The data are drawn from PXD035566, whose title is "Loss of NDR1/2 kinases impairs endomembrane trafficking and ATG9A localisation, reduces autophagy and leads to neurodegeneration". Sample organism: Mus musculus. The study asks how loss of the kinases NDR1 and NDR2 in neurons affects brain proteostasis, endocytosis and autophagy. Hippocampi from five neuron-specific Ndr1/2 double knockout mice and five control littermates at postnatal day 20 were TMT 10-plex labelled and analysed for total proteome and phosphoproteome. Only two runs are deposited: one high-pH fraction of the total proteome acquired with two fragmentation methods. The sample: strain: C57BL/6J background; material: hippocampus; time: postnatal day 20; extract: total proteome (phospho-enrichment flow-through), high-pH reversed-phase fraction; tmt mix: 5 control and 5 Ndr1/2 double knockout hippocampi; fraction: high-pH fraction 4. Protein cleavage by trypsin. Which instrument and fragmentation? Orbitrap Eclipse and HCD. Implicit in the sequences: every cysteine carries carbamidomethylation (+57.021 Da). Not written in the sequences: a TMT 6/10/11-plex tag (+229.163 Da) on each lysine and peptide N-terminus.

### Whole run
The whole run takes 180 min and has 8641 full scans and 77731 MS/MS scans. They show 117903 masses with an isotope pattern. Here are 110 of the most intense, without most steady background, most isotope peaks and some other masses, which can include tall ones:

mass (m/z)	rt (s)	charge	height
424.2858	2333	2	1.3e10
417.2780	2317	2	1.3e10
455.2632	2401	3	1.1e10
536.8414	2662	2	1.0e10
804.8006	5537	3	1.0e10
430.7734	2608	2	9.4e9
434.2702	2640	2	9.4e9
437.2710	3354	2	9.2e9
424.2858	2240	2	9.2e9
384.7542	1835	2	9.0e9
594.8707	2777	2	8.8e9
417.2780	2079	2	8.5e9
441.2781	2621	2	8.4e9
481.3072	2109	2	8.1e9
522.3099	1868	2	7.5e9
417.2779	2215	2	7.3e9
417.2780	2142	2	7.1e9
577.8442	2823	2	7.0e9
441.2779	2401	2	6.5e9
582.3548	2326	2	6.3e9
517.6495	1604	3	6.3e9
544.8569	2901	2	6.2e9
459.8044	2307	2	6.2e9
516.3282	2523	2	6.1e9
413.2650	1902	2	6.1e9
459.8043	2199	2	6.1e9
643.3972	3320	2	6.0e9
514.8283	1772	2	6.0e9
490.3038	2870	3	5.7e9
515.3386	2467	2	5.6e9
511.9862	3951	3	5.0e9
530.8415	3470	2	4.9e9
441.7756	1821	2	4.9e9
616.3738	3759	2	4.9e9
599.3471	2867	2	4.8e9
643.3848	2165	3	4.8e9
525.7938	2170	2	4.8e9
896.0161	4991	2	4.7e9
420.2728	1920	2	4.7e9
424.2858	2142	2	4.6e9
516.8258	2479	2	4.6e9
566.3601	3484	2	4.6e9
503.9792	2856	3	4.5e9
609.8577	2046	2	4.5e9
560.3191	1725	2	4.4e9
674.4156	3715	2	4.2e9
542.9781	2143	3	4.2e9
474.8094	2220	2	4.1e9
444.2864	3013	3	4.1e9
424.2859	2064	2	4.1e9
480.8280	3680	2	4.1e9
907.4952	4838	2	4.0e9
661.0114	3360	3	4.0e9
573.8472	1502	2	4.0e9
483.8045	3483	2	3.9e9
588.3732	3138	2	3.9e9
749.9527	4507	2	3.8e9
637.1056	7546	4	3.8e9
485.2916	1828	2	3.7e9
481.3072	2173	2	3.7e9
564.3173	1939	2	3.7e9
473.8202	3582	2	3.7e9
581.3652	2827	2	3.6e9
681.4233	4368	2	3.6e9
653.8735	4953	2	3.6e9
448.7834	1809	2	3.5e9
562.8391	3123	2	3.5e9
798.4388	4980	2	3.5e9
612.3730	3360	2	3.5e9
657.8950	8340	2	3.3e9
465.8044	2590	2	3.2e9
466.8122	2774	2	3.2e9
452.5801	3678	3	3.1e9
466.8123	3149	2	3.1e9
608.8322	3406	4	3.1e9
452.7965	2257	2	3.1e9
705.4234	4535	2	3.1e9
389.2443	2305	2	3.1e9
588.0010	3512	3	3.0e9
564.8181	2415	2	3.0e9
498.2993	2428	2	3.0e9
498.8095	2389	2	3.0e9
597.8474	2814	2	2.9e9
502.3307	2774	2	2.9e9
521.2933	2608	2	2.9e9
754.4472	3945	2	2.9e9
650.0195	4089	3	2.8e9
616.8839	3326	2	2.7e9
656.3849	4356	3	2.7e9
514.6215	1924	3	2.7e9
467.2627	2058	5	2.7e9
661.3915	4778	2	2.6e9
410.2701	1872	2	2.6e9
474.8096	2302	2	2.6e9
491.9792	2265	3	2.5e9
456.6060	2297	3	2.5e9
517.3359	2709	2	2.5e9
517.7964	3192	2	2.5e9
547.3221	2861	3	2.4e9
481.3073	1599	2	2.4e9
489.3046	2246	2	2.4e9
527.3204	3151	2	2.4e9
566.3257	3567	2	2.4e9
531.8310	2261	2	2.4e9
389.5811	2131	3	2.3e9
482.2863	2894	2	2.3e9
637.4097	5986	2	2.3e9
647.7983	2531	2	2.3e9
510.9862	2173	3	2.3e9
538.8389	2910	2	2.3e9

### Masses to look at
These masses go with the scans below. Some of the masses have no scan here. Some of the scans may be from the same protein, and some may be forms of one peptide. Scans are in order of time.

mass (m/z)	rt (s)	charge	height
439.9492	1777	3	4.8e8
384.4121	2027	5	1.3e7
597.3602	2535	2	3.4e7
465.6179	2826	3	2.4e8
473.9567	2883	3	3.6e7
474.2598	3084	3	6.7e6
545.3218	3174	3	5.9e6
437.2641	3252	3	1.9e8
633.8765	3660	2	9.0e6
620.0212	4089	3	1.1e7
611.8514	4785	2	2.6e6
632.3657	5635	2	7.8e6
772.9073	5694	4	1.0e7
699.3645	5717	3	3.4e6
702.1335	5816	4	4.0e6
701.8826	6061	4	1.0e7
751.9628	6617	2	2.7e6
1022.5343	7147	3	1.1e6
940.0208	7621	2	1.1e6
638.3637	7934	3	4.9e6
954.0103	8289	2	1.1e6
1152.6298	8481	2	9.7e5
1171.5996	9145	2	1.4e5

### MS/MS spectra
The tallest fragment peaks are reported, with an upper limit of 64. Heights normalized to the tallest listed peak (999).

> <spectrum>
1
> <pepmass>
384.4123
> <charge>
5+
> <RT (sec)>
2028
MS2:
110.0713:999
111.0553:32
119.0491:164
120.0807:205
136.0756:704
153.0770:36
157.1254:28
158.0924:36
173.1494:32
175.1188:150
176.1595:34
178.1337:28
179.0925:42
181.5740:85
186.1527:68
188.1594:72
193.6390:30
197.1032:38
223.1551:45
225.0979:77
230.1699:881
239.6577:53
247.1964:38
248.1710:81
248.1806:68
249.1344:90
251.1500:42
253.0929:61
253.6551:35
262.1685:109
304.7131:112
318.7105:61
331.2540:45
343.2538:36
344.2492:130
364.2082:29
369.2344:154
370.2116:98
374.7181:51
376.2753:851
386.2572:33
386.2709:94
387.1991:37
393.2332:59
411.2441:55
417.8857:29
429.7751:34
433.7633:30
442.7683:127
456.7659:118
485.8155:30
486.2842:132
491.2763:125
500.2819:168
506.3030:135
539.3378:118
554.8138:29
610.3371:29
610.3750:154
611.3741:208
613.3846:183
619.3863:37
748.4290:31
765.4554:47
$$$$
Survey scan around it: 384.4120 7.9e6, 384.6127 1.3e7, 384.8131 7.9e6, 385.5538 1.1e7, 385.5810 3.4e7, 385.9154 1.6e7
Labelled peaks: 376.28 is y1, 539.34 is y2, 386.27 is b1, 193.64 is b1²⁺, 262.17 is b2²⁺, 318.71 is b3²⁺, 765.46 is b4, 456.77 is b5²⁺, 500.28 is b6²⁺, 417.89 is b8³⁺, 506.30 is b2-NH3, 253.66 is b2-NH3²⁺, 619.39 is b3-NH3, 748.43 is b4-NH3, 374.72 is b4-NH3²⁺, 491.28 is b6-H2O²⁺, 197.10 is SH-CO internal, 223.16 is HL-CO internal, 225.10 is SH internal, 251.15 is HL internal, 253.09 is HD internal, 110.07 is imm H, 120.08 is imm F, 136.08 is imm Y, 230.17 is whole tag
Hits: {"RHLEFSHDQYK": "very high, 99%"}

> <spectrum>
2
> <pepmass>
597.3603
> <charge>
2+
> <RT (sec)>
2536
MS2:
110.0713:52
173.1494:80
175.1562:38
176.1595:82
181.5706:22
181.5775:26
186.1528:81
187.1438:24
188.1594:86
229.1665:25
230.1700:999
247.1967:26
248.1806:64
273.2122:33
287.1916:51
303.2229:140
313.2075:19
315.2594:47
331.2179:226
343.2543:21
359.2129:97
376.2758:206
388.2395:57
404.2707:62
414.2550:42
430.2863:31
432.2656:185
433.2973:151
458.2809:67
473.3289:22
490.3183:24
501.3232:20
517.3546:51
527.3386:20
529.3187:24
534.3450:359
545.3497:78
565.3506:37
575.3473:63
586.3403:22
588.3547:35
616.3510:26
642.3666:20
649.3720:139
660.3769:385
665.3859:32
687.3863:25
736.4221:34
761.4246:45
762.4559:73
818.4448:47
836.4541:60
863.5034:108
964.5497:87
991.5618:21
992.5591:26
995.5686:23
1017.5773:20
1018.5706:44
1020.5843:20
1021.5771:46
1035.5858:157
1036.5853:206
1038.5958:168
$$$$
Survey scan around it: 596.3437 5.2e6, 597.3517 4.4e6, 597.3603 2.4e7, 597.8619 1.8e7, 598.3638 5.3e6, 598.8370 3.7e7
Labelled peaks: 376.28 is y1, 433.30 is y2, 534.35 is y3, 649.37 is y4, 762.46 is y5, 863.50 is y6, 331.22 is b1, 432.27 is b2, 545.35 is b3, 660.38 is b4, 761.42 is b5, 818.44 is b6, 414.26 is b2-H2O, 527.34 is b3-H2O, 642.37 is b4-H2O, 303.22 is a1, 404.27 is a2, 517.35 is a3, 588.35 is precursor-H2O²⁺, 230.17 is whole tag
Hits: {"TTLDTGK": "very high, 99%"}

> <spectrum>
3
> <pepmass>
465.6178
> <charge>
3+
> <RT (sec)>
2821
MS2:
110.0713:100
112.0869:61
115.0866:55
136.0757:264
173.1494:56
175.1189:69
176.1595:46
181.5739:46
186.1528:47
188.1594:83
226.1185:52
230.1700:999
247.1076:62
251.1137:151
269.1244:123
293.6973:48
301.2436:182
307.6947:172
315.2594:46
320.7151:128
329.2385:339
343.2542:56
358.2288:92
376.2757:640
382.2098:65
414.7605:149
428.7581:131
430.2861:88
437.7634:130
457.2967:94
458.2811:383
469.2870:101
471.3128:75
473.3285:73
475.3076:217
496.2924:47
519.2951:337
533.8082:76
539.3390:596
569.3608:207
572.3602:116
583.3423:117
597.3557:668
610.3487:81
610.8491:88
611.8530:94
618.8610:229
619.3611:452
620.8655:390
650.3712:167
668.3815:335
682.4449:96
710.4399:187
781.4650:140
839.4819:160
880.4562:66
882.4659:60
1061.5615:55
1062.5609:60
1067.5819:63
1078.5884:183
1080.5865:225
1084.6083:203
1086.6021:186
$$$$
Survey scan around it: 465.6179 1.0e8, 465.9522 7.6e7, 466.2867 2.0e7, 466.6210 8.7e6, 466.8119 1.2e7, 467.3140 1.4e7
Labelled peaks: 376.28 is y1, 539.34 is y2, 668.38 is y3, 781.47 is y4, 469.29 is y5²⁺, 533.81 is y6²⁺, 329.24 is b1, 458.28 is b2, 307.69 is b3²⁺, 428.76 is b5²⁺, 650.37 is y3-H2O, 597.36 is b3-NH3, 710.44 is b4-NH3, 839.48 is b5-NH3, 301.24 is a1, 430.29 is a2, 112.09 is imm R-NH3, 136.08 is imm Y, 230.17 is whole tag
Hits: {"VERIEYK": "very high, 99%"}

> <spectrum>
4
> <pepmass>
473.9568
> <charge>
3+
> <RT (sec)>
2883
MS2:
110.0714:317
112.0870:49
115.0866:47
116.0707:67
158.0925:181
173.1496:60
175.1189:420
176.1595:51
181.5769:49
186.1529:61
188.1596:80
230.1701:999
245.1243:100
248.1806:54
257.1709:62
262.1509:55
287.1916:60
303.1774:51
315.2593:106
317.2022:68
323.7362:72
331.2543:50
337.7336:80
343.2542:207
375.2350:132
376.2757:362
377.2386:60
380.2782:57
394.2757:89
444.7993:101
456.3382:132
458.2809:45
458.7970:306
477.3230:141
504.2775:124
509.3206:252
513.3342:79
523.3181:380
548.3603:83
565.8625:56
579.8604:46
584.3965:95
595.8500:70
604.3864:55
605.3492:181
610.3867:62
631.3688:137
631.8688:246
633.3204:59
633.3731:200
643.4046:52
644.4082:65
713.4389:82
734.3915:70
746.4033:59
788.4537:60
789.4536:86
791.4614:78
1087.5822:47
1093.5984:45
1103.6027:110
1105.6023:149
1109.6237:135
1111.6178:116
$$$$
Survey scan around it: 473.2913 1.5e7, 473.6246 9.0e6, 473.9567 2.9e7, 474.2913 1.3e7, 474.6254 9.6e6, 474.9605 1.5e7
Labelled peaks: 175.12 is y1, 262.15 is y2, 375.24 is y3, 504.28 is y4, 633.32 is y5, 746.40 is y6, 317.20 is b1, 337.73 is b2²⁺, 394.28 is b3²⁺, 458.80 is b4²⁺, 523.32 is b5²⁺, 579.86 is b6²⁺, 158.09 is y1-NH3, 245.12 is y2-NH3, 112.09 is imm R-NH3, 230.17 is whole tag
Hits: {"SKLEELSR": "very high, 99%"}

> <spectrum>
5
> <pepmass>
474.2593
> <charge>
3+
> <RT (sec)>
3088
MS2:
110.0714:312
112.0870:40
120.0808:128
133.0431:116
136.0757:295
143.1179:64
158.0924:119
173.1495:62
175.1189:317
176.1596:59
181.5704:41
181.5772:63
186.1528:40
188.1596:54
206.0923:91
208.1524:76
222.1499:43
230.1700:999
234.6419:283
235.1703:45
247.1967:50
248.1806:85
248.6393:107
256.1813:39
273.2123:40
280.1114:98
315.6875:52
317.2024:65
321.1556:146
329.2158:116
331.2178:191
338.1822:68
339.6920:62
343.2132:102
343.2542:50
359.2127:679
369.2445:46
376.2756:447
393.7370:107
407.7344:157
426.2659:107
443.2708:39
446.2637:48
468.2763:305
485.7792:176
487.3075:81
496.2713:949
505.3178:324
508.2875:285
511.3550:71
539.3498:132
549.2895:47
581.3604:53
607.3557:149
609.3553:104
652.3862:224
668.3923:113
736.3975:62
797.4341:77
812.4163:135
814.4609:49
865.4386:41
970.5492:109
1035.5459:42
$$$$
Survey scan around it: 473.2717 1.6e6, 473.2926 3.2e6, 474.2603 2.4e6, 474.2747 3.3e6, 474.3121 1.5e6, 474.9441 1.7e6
Labelled peaks: 376.28 is y1, 505.32 is y2, 652.39 is y3, 812.42 is y4, 359.21 is b1, 496.27 is b2, 248.64 is b2²⁺, 609.36 is b3, 487.31 is y2-H2O, 331.22 is a1, 468.28 is a2, 581.36 is a3, 110.07 is imm H, 120.08 is imm F, 133.04 is imm C(cam), 230.17 is whole tag
Hits: {"EHICFEK": "very high, 99%"}
Likely interfering peptide: RGIEEVGIYR, charge 3, m/z 474.27; its peaks: 175.12 is y1, 338.18 is y2, 508.29 is y4, 607.36 is y5, 736.40 is y6, 814.46 is b5, 865.44 is y7, 970.55 is b7, 1035.55 is y9

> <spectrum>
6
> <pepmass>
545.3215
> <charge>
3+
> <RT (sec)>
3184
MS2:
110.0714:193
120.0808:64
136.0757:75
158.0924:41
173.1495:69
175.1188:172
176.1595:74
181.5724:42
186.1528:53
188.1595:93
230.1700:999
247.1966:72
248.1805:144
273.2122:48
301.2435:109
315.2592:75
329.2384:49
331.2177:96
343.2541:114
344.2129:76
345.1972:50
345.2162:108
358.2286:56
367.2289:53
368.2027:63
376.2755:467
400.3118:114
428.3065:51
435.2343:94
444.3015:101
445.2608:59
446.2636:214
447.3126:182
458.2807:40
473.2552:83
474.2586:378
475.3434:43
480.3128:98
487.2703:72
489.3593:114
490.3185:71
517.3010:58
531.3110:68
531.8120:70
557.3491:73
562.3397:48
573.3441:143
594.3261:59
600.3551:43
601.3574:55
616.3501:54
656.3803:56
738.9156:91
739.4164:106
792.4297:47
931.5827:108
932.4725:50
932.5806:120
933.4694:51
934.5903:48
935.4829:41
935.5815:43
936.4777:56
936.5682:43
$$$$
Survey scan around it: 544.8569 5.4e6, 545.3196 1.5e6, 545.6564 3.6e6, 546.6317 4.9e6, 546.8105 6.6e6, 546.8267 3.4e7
Labelled peaks: 376.28 is y1, 447.31 is y2, 562.34 is y3, 792.43 is y5, 531.31 is y7²⁺, 331.22 is b1, 444.30 is b2, 573.34 is b3, 594.33 is b8²⁺, 230.17 is whole tag, 531.81 is y7²⁺ 13C
Hits: {"TLELRTEDAK": "very high, 99%"}

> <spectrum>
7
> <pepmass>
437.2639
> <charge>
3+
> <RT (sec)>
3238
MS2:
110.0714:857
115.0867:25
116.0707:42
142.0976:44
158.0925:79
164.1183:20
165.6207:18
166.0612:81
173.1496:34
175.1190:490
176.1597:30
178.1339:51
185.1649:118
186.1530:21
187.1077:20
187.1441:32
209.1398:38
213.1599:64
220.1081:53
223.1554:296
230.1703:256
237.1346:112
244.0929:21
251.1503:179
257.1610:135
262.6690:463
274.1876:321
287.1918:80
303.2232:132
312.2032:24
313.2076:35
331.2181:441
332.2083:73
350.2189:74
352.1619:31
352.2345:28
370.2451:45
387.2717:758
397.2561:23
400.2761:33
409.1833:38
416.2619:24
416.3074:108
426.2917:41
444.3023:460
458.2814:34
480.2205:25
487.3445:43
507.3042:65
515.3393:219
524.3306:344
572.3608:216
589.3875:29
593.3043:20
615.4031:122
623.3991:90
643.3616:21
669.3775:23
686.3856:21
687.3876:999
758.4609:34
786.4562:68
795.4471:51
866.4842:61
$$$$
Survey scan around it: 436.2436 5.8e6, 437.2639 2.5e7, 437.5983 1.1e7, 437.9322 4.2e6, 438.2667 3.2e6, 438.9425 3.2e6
Labelled peaks: 175.12 is y1, 274.19 is y2, 387.27 is y3, 524.33 is y4, 262.67 is y4²⁺, 623.40 is y5, 312.20 is y5²⁺, 795.45 is y7, 866.48 is y8, 331.22 is b1, 444.30 is b2, 515.34 is b3, 572.36 is b4, 687.39 is b5, 786.46 is b6, 158.09 is y1-NH3, 257.16 is y2-NH3, 370.25 is y3-NH3, 507.30 is y4-NH3, 426.29 is b2-H2O, 669.38 is b5-H2O, 303.22 is a1, 416.31 is a2, 487.34 is a3, 758.46 is a6, 185.16 is IV-CO internal, 209.14 is VH-CO internal, 213.16 is IV internal, 223.16 is HI-CO internal, 237.13 is VH internal, 244.09 is AGD internal, 251.15 is HI internal, 350.22 is VHI internal, 352.16 is DVH internal, 409.18 is GDVH internal, 110.07 is imm H, 230.17 is whole tag
Hits: {"TLAGDVHIVR": "very high, 99%"}

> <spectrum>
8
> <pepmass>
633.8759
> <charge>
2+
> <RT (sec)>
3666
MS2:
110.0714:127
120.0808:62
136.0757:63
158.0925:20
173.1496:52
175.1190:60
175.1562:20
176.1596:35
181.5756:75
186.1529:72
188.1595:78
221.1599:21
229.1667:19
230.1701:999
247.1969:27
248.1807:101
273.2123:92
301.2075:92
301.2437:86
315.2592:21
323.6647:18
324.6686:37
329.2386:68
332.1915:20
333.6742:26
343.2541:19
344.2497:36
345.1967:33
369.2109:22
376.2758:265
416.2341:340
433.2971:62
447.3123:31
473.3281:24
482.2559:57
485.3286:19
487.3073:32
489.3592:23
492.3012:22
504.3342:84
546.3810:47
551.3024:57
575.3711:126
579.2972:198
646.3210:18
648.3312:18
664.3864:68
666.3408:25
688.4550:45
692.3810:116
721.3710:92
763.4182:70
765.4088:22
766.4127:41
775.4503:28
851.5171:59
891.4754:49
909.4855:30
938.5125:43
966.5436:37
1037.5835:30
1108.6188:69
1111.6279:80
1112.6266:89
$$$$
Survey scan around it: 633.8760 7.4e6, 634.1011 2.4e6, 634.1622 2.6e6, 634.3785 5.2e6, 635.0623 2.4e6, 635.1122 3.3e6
Labelled peaks: 376.28 is y1, 504.33 is y2, 575.37 is y3, 688.46 is y4, 851.52 is y5, 966.54 is y6, 301.21 is b1, 416.23 is b2, 579.30 is b3, 692.38 is b4, 763.42 is b5, 891.48 is b6, 487.31 is y2-NH3, 273.21 is a1, 551.30 is a3, 664.39 is a4, 136.08 is imm Y, 230.17 is whole tag
Hits: {"ADYLAQK": "very high, 99%"}

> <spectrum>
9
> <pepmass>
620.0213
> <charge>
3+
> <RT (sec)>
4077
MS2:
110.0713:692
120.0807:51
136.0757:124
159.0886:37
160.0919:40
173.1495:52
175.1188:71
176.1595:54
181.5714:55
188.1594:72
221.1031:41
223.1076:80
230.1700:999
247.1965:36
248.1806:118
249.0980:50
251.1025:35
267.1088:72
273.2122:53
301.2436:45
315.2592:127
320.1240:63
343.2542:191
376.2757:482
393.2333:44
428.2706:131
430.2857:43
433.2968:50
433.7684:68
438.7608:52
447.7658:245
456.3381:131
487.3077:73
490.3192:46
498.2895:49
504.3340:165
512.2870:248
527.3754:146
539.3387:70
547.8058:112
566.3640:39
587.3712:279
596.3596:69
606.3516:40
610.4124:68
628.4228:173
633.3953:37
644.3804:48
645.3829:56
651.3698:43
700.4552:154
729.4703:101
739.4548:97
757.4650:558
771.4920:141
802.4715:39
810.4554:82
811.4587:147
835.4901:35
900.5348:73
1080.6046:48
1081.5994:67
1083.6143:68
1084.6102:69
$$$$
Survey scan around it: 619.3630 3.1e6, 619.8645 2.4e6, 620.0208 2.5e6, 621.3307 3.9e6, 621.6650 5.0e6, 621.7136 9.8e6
Labelled peaks: 376.28 is y1, 504.33 is y2, 651.37 is y3, 835.49 is y5, 343.25 is b1, 456.34 is b2, 527.38 is b3, 628.42 is b4, 757.47 is b5, 447.77 is b6²⁺, 512.29 is b7²⁺, 547.81 is b8²⁺, 487.31 is y2-NH3, 587.37 is y3-CH4SO, 700.46 is y4-CH4SO, 771.49 is y5-CH4SO, 900.53 is y6-CH4SO, 610.41 is b4-H2O, 739.45 is b5-H2O, 438.76 is b6-H2O²⁺, 315.26 is a1, 729.47 is a5, 249.10 is EH-H2O internal, 267.11 is EH internal, 110.07 is imm H, 230.17 is whole tag
Hits: {"ILATEHEALM[Oxidation]QK": "very high, 99%"}

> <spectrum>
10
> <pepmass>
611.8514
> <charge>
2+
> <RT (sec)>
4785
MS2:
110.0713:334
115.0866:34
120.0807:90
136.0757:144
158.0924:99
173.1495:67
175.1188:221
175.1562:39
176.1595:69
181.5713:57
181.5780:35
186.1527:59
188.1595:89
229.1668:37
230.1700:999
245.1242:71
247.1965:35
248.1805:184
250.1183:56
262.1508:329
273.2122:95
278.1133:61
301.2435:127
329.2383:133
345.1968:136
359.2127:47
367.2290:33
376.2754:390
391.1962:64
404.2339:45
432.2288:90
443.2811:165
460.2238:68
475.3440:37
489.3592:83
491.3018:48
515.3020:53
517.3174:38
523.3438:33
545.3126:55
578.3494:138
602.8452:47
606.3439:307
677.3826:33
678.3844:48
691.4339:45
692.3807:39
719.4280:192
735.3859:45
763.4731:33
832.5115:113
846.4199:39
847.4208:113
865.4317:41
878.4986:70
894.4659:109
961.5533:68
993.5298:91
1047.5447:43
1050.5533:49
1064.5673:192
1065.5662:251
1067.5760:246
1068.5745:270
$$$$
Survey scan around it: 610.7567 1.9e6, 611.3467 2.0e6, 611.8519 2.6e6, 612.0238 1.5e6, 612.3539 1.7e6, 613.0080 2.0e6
Labelled peaks: 175.12 is y1, 262.15 is y2, 391.20 is y3, 894.47 is y7, 329.24 is b1, 443.28 is b2, 606.34 is b3, 719.43 is b4, 832.51 is b5, 961.55 is b6, 158.09 is y1-NH3, 245.12 is y2-NH3, 301.24 is a1, 578.35 is a3, 691.43 is a4, 602.85 is precursor-H2O²⁺, 136.08 is imm Y, 230.17 is whole tag
Hits: {"VNYILESR": "very high, 99%"}

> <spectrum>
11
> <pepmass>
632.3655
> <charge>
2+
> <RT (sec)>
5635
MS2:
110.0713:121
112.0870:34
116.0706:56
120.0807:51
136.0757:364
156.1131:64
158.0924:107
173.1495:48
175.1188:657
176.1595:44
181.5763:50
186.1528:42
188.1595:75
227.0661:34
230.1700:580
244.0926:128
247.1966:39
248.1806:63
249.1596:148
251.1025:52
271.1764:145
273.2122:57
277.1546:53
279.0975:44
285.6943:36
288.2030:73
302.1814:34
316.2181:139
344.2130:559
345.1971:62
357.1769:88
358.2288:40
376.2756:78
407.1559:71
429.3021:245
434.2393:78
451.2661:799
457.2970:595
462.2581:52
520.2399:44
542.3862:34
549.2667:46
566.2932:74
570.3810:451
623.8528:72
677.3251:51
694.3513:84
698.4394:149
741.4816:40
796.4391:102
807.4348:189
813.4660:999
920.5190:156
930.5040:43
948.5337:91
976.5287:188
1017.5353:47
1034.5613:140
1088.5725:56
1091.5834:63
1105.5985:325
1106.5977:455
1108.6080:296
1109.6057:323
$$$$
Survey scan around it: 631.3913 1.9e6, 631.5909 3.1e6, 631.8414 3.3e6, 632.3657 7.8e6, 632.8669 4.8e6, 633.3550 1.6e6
Labelled peaks: 175.12 is y1, 288.20 is y2, 451.27 is y3, 566.29 is y4, 694.35 is y5, 807.43 is y6, 920.52 is y7, 344.21 is b1, 457.30 is b2, 570.38 is b3, 698.44 is b4, 813.47 is b5, 976.53 is b6, 158.09 is y1-NH3, 271.18 is y2-NH3, 434.24 is y3-NH3, 549.27 is y4-NH3, 677.33 is y5-NH3, 796.44 is b5-NH3, 316.22 is a1, 429.30 is a2, 542.39 is a3, 948.53 is a6, 623.85 is precursor-NH3²⁺, 244.09 is QD internal, 249.16 is YI-CO internal, 251.10 is DY-CO internal, 277.15 is YI internal, 279.10 is DY internal, 357.18 is IQD internal, 407.16 is QDY internal, 520.24 is IQDY internal, 112.09 is imm R-NH3, 136.08 is imm Y, 230.17 is whole tag
Hits: {"NIIQDYIR": "very high, 99%"}

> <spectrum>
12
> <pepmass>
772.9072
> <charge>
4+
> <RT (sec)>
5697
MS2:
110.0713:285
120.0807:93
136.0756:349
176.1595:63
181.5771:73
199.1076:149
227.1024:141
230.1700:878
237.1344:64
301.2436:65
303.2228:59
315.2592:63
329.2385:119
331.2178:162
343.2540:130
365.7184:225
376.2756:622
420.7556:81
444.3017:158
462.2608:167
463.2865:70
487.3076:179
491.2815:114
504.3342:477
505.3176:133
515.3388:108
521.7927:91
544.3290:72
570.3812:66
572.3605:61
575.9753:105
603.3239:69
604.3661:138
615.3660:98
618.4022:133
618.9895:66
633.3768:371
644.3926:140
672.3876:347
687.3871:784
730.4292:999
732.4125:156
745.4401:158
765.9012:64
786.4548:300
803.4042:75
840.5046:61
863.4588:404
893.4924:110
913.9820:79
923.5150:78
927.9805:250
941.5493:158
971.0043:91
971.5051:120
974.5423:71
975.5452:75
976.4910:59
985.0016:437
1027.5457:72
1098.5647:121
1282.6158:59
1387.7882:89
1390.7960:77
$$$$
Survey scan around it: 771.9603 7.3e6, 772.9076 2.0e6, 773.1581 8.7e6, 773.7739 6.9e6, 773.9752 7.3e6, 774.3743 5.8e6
Compared with scan 7, the neutral mass is about 1778.83 Da heavier. Shared peaks include that scan's b1, b2, b3, b4, b5 and b6.
Labelled peaks: 376.28 is y1, 504.33 is y2, 633.38 is y3, 730.43 is y4, 365.72 is y4²⁺, 893.49 is y5, 331.22 is b1, 444.30 is b2, 515.34 is b3, 572.36 is b4, 687.39 is b5, 786.45 is b6, 923.52 is b7, 462.26 is b7²⁺, 732.41 is b12²⁺, 863.46 is b14²⁺, 575.98 is b14³⁺, 927.98 is b15²⁺, 618.99 is b15³⁺, 985.00 is b16²⁺, 1098.56 is b18²⁺, 487.31 is y2-NH3, 615.37 is y3-H2O, 976.49 is b16-NH3²⁺, 303.22 is a1, 199.11 is PE-CO internal, 227.10 is PE internal, 237.13 is VH internal, 110.07 is imm H, 120.08 is imm F, 136.08 is imm Y, 230.17 is whole tag
Hits: {"TLAGDVHIVRGDFDENLNYPEQK": "very high, 99%"}

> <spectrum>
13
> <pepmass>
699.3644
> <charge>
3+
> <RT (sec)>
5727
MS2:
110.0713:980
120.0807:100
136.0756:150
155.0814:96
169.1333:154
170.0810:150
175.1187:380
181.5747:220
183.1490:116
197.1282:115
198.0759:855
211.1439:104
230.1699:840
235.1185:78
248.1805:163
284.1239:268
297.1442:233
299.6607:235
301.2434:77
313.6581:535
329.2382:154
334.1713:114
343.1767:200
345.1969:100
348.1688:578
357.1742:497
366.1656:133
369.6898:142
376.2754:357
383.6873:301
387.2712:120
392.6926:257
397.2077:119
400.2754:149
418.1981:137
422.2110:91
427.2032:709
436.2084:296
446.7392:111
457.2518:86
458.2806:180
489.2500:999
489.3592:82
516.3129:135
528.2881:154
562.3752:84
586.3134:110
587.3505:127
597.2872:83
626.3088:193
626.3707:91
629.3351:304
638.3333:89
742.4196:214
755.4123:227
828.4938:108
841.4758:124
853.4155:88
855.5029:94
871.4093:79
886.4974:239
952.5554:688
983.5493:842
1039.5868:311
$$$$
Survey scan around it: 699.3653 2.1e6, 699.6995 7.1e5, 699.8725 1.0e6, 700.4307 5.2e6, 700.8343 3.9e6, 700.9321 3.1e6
Labelled peaks: 175.12 is y1, 387.27 is y3, 516.31 is y4, 587.35 is y5, 886.50 is y8, 983.55 is y9, 489.25 is b3, 626.31 is b4, 313.66 is b4²⁺, 357.17 is b5²⁺, 392.69 is b6²⁺, 871.41 is b7, 436.21 is b7²⁺, 348.17 is b5-H2O²⁺, 383.69 is b6-H2O²⁺, 427.20 is b7-H2O²⁺, 155.08 is PG internal, 284.12 is EPG internal, 397.21 is LEPG internal, 597.29 is PGELAE internal, 110.07 is imm H, 230.17 is whole tag
Hits: {"GSDHSASLEPGELAELVR": "very high, 99%"}

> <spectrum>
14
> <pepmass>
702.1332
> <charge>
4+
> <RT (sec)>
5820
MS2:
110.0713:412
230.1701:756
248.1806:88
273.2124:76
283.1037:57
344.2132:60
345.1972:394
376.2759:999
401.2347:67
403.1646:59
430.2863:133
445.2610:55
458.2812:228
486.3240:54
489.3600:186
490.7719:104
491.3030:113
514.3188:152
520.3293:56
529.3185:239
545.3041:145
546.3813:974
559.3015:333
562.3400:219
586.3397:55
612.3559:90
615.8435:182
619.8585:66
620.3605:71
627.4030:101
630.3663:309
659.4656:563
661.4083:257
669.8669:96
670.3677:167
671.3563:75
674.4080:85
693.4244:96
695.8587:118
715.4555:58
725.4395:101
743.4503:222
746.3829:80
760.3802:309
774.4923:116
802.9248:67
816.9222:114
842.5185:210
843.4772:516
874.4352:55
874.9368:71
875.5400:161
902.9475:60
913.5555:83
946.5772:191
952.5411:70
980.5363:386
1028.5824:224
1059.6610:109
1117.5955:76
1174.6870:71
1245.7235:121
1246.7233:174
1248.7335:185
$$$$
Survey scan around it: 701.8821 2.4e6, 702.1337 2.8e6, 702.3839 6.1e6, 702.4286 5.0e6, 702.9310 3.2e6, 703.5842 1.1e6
Labelled peaks: 376.28 is y1, 489.36 is y2, 546.38 is y3, 659.47 is y4, 344.21 is b1, 401.23 is b2, 514.32 is b3, 627.40 is b4, 843.48 is b6, 980.54 is b7, 490.77 is b7²⁺, 1117.60 is b8, 559.30 is b8²⁺, 615.84 is b9²⁺, 695.86 is b10²⁺, 760.38 is b11²⁺, 816.92 is b12²⁺, 874.44 is b13²⁺, 902.95 is b14²⁺, 486.32 is a3, 952.54 is a7, 403.16 is ICE internal, 110.07 is imm H, 230.17 is whole tag, 874.94 is b13²⁺ 13C
Hits: {"NGLLTDHHICEIN[Deamidated]GQNVIGLK via the M+1 peak": "high, 90%"}

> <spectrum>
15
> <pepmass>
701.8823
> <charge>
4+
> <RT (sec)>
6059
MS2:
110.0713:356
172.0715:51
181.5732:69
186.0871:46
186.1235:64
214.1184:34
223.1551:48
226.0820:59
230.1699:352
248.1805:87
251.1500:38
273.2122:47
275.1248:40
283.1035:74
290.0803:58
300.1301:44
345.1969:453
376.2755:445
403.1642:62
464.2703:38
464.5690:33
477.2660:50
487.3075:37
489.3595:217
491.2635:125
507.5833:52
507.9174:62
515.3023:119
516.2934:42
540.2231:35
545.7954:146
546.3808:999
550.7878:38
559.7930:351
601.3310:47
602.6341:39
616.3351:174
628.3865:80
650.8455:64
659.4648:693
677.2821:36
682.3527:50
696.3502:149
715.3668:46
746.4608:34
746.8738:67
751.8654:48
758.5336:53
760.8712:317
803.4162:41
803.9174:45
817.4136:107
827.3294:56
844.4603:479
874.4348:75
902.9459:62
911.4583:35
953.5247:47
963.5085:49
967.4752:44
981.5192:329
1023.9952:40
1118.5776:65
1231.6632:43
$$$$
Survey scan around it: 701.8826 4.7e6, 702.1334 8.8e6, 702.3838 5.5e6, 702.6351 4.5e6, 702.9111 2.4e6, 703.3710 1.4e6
Labelled peaks: 376.28 is y1, 489.36 is y2, 546.38 is y3, 659.46 is y4, 758.53 is y5, 345.20 is b1, 515.30 is b3, 628.39 is b4, 844.46 is b6, 981.52 is b7, 491.26 is b7²⁺, 1118.58 is b8, 559.79 is b8²⁺, 1231.66 is b9, 616.34 is b9²⁺, 696.35 is b10²⁺, 464.57 is b10³⁺, 760.87 is b11²⁺, 507.58 is b11³⁺, 817.41 is b12²⁺, 874.43 is b13²⁺, 902.95 is b14²⁺, 1024.00 is b16²⁺, 963.51 is b7-H2O, 550.79 is b8-H2O²⁺, 751.87 is b11-H2O²⁺, 487.31 is a3, 953.52 is a7, 172.07 is NG internal, 186.09 is GQ internal, 186.12 is NV-CO internal, 214.12 is NV internal, 223.16 is HI-CO internal, 251.15 is HI internal, 275.12 is HH internal, 290.08 is CE internal, 300.13 is NGQ internal, 403.16 is ICE internal, 540.22 is HICE internal, 110.07 is imm H, 230.17 is whole tag, 507.92 is b11³⁺ 13C
Hits: {"N[Deamidated]GLLTDHHICEINGQNVIGLK": "very high, 99%"}

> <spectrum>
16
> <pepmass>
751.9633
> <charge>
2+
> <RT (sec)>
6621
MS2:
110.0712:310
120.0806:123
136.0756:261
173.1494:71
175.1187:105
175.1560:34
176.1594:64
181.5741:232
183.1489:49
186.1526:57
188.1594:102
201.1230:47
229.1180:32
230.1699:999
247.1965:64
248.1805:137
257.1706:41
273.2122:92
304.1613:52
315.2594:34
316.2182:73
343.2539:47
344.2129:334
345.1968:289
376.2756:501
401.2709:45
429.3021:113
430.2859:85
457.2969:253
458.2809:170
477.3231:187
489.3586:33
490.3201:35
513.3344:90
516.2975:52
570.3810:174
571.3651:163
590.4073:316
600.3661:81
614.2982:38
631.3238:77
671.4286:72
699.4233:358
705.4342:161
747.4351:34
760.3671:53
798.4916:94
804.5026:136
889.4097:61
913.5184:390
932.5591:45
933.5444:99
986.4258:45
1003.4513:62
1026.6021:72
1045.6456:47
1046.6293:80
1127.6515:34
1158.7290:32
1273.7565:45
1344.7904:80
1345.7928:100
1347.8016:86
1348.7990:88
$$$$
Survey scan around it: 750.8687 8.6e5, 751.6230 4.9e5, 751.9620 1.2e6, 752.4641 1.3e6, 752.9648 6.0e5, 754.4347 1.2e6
Labelled peaks: 376.28 is y1, 477.32 is y2, 590.41 is y3, 705.43 is y4, 804.50 is y5, 932.56 is y6, 1045.65 is y7, 1158.73 is y8, 345.20 is b1, 458.28 is b2, 571.37 is b3, 699.42 is b4, 798.49 is b5, 913.52 is b6, 1026.60 is b7, 1127.65 is b8, 344.21 is y4-H2O²⁺, 430.29 is a2, 671.43 is a4, 201.12 is DL-CO internal, 229.12 is DL internal, 230.17 is whole tag
Hits: {"N[Deamidated]LLQVDLTK": "moderate, 80%", "NLLQ[Deamidated]VDLTK": "very low, 15%"}
Localization is not certain.

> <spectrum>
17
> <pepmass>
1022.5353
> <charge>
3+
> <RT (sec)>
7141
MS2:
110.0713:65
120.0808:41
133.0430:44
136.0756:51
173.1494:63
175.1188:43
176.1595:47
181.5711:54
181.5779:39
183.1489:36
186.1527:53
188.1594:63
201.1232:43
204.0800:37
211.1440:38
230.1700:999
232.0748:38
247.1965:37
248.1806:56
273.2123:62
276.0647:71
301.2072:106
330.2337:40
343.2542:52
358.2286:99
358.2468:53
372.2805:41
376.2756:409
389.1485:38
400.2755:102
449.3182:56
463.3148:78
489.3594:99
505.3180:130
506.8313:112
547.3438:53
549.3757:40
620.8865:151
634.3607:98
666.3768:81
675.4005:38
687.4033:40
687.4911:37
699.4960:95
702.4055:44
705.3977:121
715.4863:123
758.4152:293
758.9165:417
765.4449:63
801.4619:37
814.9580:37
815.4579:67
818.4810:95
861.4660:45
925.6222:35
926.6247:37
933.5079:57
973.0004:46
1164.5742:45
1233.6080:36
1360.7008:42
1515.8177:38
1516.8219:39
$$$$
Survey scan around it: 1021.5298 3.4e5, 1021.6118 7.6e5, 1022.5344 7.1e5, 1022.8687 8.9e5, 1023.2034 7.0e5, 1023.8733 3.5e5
Labelled peaks: 376.28 is y1, 505.32 is y2, 634.36 is y3, 705.40 is y4, 818.48 is y5, 933.51 is y6, 1164.57 is y8, 358.23 is b1, 715.49 is b2, 358.25 is b2²⁺, 925.62 is b4, 463.31 is b4²⁺, 506.83 is b5²⁺, 620.89 is b7²⁺, 1515.82 is b9, 758.42 is b9²⁺, 814.96 is b10²⁺, 801.46 is y5-NH3, 330.23 is a1, 687.49 is a2, 389.15 is IDC internal, 133.04 is imm C(cam), 230.17 is whole tag, 758.92 is b9²⁺ 13C, 815.46 is b10²⁺ 13C, 926.62 is b4 13C, 1516.82 is b9 13C
Hits: {"QKPISIDCDLLCACDLAEEK": "very high, 99%"}

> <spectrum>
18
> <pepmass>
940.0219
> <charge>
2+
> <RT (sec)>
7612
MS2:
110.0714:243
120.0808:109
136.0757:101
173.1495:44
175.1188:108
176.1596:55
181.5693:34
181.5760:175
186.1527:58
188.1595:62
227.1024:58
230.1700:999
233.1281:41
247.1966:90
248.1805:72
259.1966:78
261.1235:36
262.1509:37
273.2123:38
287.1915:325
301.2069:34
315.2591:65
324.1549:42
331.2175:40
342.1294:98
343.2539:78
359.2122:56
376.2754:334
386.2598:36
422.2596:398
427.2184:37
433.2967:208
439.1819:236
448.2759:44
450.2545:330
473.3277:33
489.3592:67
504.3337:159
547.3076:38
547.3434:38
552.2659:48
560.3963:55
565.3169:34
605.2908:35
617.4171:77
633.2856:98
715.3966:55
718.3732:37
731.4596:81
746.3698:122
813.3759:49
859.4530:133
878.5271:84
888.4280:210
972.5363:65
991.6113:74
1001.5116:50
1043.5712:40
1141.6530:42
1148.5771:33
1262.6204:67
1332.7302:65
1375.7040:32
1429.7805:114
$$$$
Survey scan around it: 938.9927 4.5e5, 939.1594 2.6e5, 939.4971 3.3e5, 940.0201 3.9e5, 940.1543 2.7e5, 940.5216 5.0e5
Labelled peaks: 376.28 is y1, 433.30 is y2, 504.33 is y3, 617.42 is y4, 731.46 is y5, 878.53 is y6, 991.61 is y7, 1332.73 is y10, 1429.78 is y11, 715.40 is y11²⁺, 287.19 is b1, 450.25 is b2, 547.31 is b3, 888.43 is b6, 1001.51 is b7, 1148.58 is b8, 1262.62 is b9, 1375.70 is b10, 259.20 is a1, 422.26 is a2, 227.10 is PE internal, 233.13 is YP-CO internal, 261.12 is YP internal, 324.15 is PPE internal, 342.13 is PED internal, 439.18 is PPED internal, 552.27 is PPEDI internal, 120.08 is imm F, 136.08 is imm Y, 230.17 is whole tag
Hits: {"GYPPEDIFNLAGK": "very high, 99%"}

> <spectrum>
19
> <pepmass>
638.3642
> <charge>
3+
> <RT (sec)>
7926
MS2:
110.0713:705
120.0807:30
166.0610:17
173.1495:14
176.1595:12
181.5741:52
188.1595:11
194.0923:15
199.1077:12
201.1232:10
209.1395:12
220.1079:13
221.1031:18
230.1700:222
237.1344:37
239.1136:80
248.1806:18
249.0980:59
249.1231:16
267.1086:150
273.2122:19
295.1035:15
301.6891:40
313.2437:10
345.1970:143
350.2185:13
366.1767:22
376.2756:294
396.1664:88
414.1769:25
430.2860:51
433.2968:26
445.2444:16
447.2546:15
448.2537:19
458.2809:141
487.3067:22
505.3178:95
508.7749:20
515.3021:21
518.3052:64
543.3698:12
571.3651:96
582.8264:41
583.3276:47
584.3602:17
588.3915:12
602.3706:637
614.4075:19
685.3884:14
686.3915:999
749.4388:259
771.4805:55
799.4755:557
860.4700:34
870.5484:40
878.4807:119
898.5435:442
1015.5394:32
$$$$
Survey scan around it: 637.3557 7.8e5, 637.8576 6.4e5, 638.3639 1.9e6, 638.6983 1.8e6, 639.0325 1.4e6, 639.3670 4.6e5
Labelled peaks: 376.28 is y1, 505.32 is y2, 602.37 is y3, 301.69 is y3²⁺, 749.44 is y4, 878.48 is y5, 1015.54 is y6, 345.20 is b1, 458.28 is b2, 571.37 is b3, 686.39 is b4, 799.48 is b5, 898.54 is b6, 518.31 is b7²⁺, 582.83 is b8²⁺, 487.31 is y2-H2O, 584.36 is y3-H2O, 860.47 is y5-H2O, 430.29 is a2, 543.37 is a3, 771.48 is a5, 870.55 is a6, 209.14 is VH-CO internal, 237.13 is VH internal, 239.11 is HE-CO internal, 249.10 is HE-H2O internal, 267.11 is HE internal, 350.22 is LVH internal, 366.18 is VHE internal, 396.17 is HEF-H2O internal, 414.18 is HEF internal, 110.07 is imm H, 120.08 is imm F, 230.17 is whole tag, 583.33 is b8²⁺ 13C
Hits: {"DILDLVHEFPEK": "very high, 99%"}

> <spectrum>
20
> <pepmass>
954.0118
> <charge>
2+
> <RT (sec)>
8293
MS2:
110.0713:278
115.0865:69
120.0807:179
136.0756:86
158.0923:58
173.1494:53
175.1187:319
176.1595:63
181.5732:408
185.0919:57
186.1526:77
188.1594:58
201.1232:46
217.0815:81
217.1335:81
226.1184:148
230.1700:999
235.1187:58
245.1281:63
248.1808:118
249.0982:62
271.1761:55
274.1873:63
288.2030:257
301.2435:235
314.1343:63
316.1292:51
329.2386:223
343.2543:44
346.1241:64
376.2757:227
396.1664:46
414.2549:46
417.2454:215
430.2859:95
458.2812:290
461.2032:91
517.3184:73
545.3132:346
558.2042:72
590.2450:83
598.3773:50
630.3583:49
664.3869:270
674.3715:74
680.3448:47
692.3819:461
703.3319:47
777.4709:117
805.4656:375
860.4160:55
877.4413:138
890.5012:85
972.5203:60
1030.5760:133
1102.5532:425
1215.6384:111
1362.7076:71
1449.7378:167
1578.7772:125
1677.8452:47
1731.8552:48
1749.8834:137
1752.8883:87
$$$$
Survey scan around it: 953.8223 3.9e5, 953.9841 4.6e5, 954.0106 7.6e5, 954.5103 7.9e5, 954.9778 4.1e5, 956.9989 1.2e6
Labelled peaks: 175.12 is y1, 288.20 is y2, 417.25 is y3, 877.44 is y7, 1102.55 is y9, 1215.64 is y10, 1362.71 is y11, 1449.74 is y12, 1578.78 is y13, 329.24 is b1, 458.28 is b2, 545.31 is b3, 692.38 is b4, 805.47 is b5, 1030.58 is b7, 158.09 is y1-NH3, 271.18 is y2-NH3, 860.42 is y7-NH3, 674.37 is b4-H2O, 301.24 is a1, 430.29 is a2, 517.32 is a3, 664.39 is a4, 777.47 is a5, 217.08 is ES internal, 217.13 is PF-CO internal, 226.12 is PQ internal, 245.13 is PF internal, 346.12 is TDE internal, 461.20 is PFTD internal, 590.25 is PFTDE internal, 703.33 is PFTDEI internal, 120.08 is imm F, 230.17 is whole tag
Hits: {"VESFLPQPFTDEIR": "very high, 99%"}

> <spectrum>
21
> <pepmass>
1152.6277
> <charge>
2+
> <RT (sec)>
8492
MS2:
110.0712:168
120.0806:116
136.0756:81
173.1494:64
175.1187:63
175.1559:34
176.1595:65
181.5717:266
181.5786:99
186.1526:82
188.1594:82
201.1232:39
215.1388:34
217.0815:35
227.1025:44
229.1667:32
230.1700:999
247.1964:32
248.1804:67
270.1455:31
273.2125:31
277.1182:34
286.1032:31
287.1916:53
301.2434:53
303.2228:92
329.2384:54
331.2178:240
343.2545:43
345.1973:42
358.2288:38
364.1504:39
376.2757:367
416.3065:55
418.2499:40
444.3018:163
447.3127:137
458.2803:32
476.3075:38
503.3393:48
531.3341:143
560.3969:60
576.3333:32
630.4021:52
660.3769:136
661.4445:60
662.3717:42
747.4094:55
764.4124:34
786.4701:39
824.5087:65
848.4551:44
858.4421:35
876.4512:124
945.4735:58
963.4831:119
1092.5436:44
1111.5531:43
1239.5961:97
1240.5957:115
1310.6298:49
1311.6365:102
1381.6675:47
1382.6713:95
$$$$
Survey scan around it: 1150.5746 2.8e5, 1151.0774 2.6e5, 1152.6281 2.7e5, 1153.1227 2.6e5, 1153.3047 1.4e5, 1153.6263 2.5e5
Labelled peaks: 376.28 is y1, 447.31 is y2, 560.40 is y3, 661.44 is y4, 824.51 is y5, 331.22 is b1, 444.30 is b2, 531.33 is b3, 660.38 is b4, 747.41 is b5, 876.45 is b6, 963.48 is b7, 1239.60 is b9, 1310.63 is b10, 1381.67 is b11, 858.44 is b6-H2O, 945.47 is b7-H2O, 1092.54 is b8-H2O, 303.22 is a1, 416.31 is a2, 503.34 is a3, 848.46 is a6, 201.12 is LS internal, 215.14 is TL internal, 217.08 is SE internal, 277.12 is FE internal, 364.15 is ESF internal, 120.08 is imm F, 136.08 is imm Y, 230.17 is whole tag, 1240.60 is b9 13C
Hits: {"TLSESESFEAAVYTLAK": "high, 90%"}

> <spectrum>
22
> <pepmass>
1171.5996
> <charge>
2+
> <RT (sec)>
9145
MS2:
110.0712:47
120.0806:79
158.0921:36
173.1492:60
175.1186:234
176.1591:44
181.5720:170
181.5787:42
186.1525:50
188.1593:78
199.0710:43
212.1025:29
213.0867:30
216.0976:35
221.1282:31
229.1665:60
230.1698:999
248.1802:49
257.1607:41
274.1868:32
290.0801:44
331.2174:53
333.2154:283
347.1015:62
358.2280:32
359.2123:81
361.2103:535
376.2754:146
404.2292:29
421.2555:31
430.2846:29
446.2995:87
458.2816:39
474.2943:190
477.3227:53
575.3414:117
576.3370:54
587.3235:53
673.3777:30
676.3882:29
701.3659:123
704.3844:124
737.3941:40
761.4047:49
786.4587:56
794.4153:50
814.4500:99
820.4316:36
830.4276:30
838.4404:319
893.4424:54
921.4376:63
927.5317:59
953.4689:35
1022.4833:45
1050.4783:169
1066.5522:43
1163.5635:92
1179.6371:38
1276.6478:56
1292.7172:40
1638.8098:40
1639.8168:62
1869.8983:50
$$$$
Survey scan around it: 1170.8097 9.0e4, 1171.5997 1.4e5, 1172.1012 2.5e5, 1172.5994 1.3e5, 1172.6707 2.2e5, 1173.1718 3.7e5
Labelled peaks: 175.12 is y1, 274.19 is y2, 421.26 is y3, 737.39 is y6, 838.44 is y7, 953.47 is y8, 1066.55 is y9, 1179.64 is y10, 1292.72 is y11, 1638.81 is y14, 361.21 is b1, 474.29 is b2, 575.34 is b3, 704.38 is b4, 761.40 is b5, 921.44 is b6, 1050.48 is b7, 1163.56 is b8, 1276.65 is b9, 158.09 is y1-NH3, 257.16 is y2-NH3, 404.23 is y3-NH3, 820.43 is y7-H2O, 333.22 is a1, 446.30 is a2, 676.39 is a4, 893.44 is a6, 1022.48 is a7, 216.10 is SQ internal, 290.08 is CE internal, 347.10 is EGC internal, 120.08 is imm F, 230.17 is whole tag, 1639.82 is y14 13C
Hits: {"MITEGCEILLDTSQTFVR": "very high, 99%"}

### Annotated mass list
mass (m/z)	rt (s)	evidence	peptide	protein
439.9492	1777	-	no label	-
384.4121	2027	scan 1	RHLEFSHDQYK	Nans
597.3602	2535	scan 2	TTLDTGK	Rasgrf1
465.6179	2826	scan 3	VERIEYK	Vps29
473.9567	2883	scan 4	SKLEELSR	Rasgrf1 (or a close relative)
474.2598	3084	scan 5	EHICFEK	Oxnad1
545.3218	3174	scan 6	TLELRTEDAK	Rasgrf1
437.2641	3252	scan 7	TLAGDVHIVR	Vps29
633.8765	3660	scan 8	ADYLAQK	Mapkap1
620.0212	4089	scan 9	ILATEHEALM[Oxidation]QK	Rasgrf1
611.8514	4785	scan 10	VNYILESR	Mapkap1
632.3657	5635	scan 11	NIIQDYIR	Rasgrf1
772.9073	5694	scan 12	TLAGDVHIVRGDFDENLNYPEQK	Vps29
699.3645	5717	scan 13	GSDHSASLEPGELAELVR	Nans
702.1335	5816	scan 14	NGLLTDHHICEIN[Deamidated]GQNVIGLK via the M+1 peak	Sdcbp
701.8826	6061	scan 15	N[Deamidated]GLLTDHHICEINGQNVIGLK	Sdcbp
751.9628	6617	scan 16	N[Deamidated]LLQVDLTK (site uncertain)	Prkaca (or a close relative)
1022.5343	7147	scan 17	QKPISIDCDLLCACDLAEEK	Mapkap1
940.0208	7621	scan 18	GYPPEDIFNLAGK	Nans
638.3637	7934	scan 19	DILDLVHEFPEK	Oxnad1
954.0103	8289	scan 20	VESFLPQPFTDEIR	Naaa
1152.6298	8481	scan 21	TLSESESFEAAVYTLAK	Naaa
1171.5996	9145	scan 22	MITEGCEILLDTSQTFVR	Rasgrf1

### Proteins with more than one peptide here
- Scans 1, 13 and 18: 3 peptides of N-acetylneuraminate-9-phosphate synthase (Nans, Q99J77). These scans cover residues 86-96, 247-264 and 321-333 of its 359 residues.
- Scans 2, 4, 6, 9, 11 and 22: 6 peptides of Ras-specific guanine nucleotide-releasing factor 1 (Rasgrf1, P27671). These scans cover residues 107-116, 132-143, 228-235, 418-425, 446-463 and 782-788 of its 1262 residues. 1 of the peptides could also come from a close relative.
- Scans 3, 7 and 12: 3 peptides of Vacuolar protein sorting-associated protein 29 (Vps29, Q9QZ88). These scans cover residues 51-73 and 174-180 of its 182 residues.
- Scans 5 and 19: 2 peptides of Oxidoreductase NAD-binding domain-containing protein 1 (Oxnad1, Q8VE38). These scans cover residues 226-237 and 303-309 of its 311 residues.
- Scans 8, 10 and 17: 3 peptides of Target of rapamycin complex 2 subunit MAPKAP1 (Mapkap1, Q8BKH7). These scans cover residues 427-446, 482-489 and 495-501 of its 522 residues.
- Scans 20 and 21: 2 peptides of N-acylethanolamine-hydrolyzing acid amidase (Naaa, Q9D7V9). These scans cover residues 92-105 and 228-244 of its 362 residues.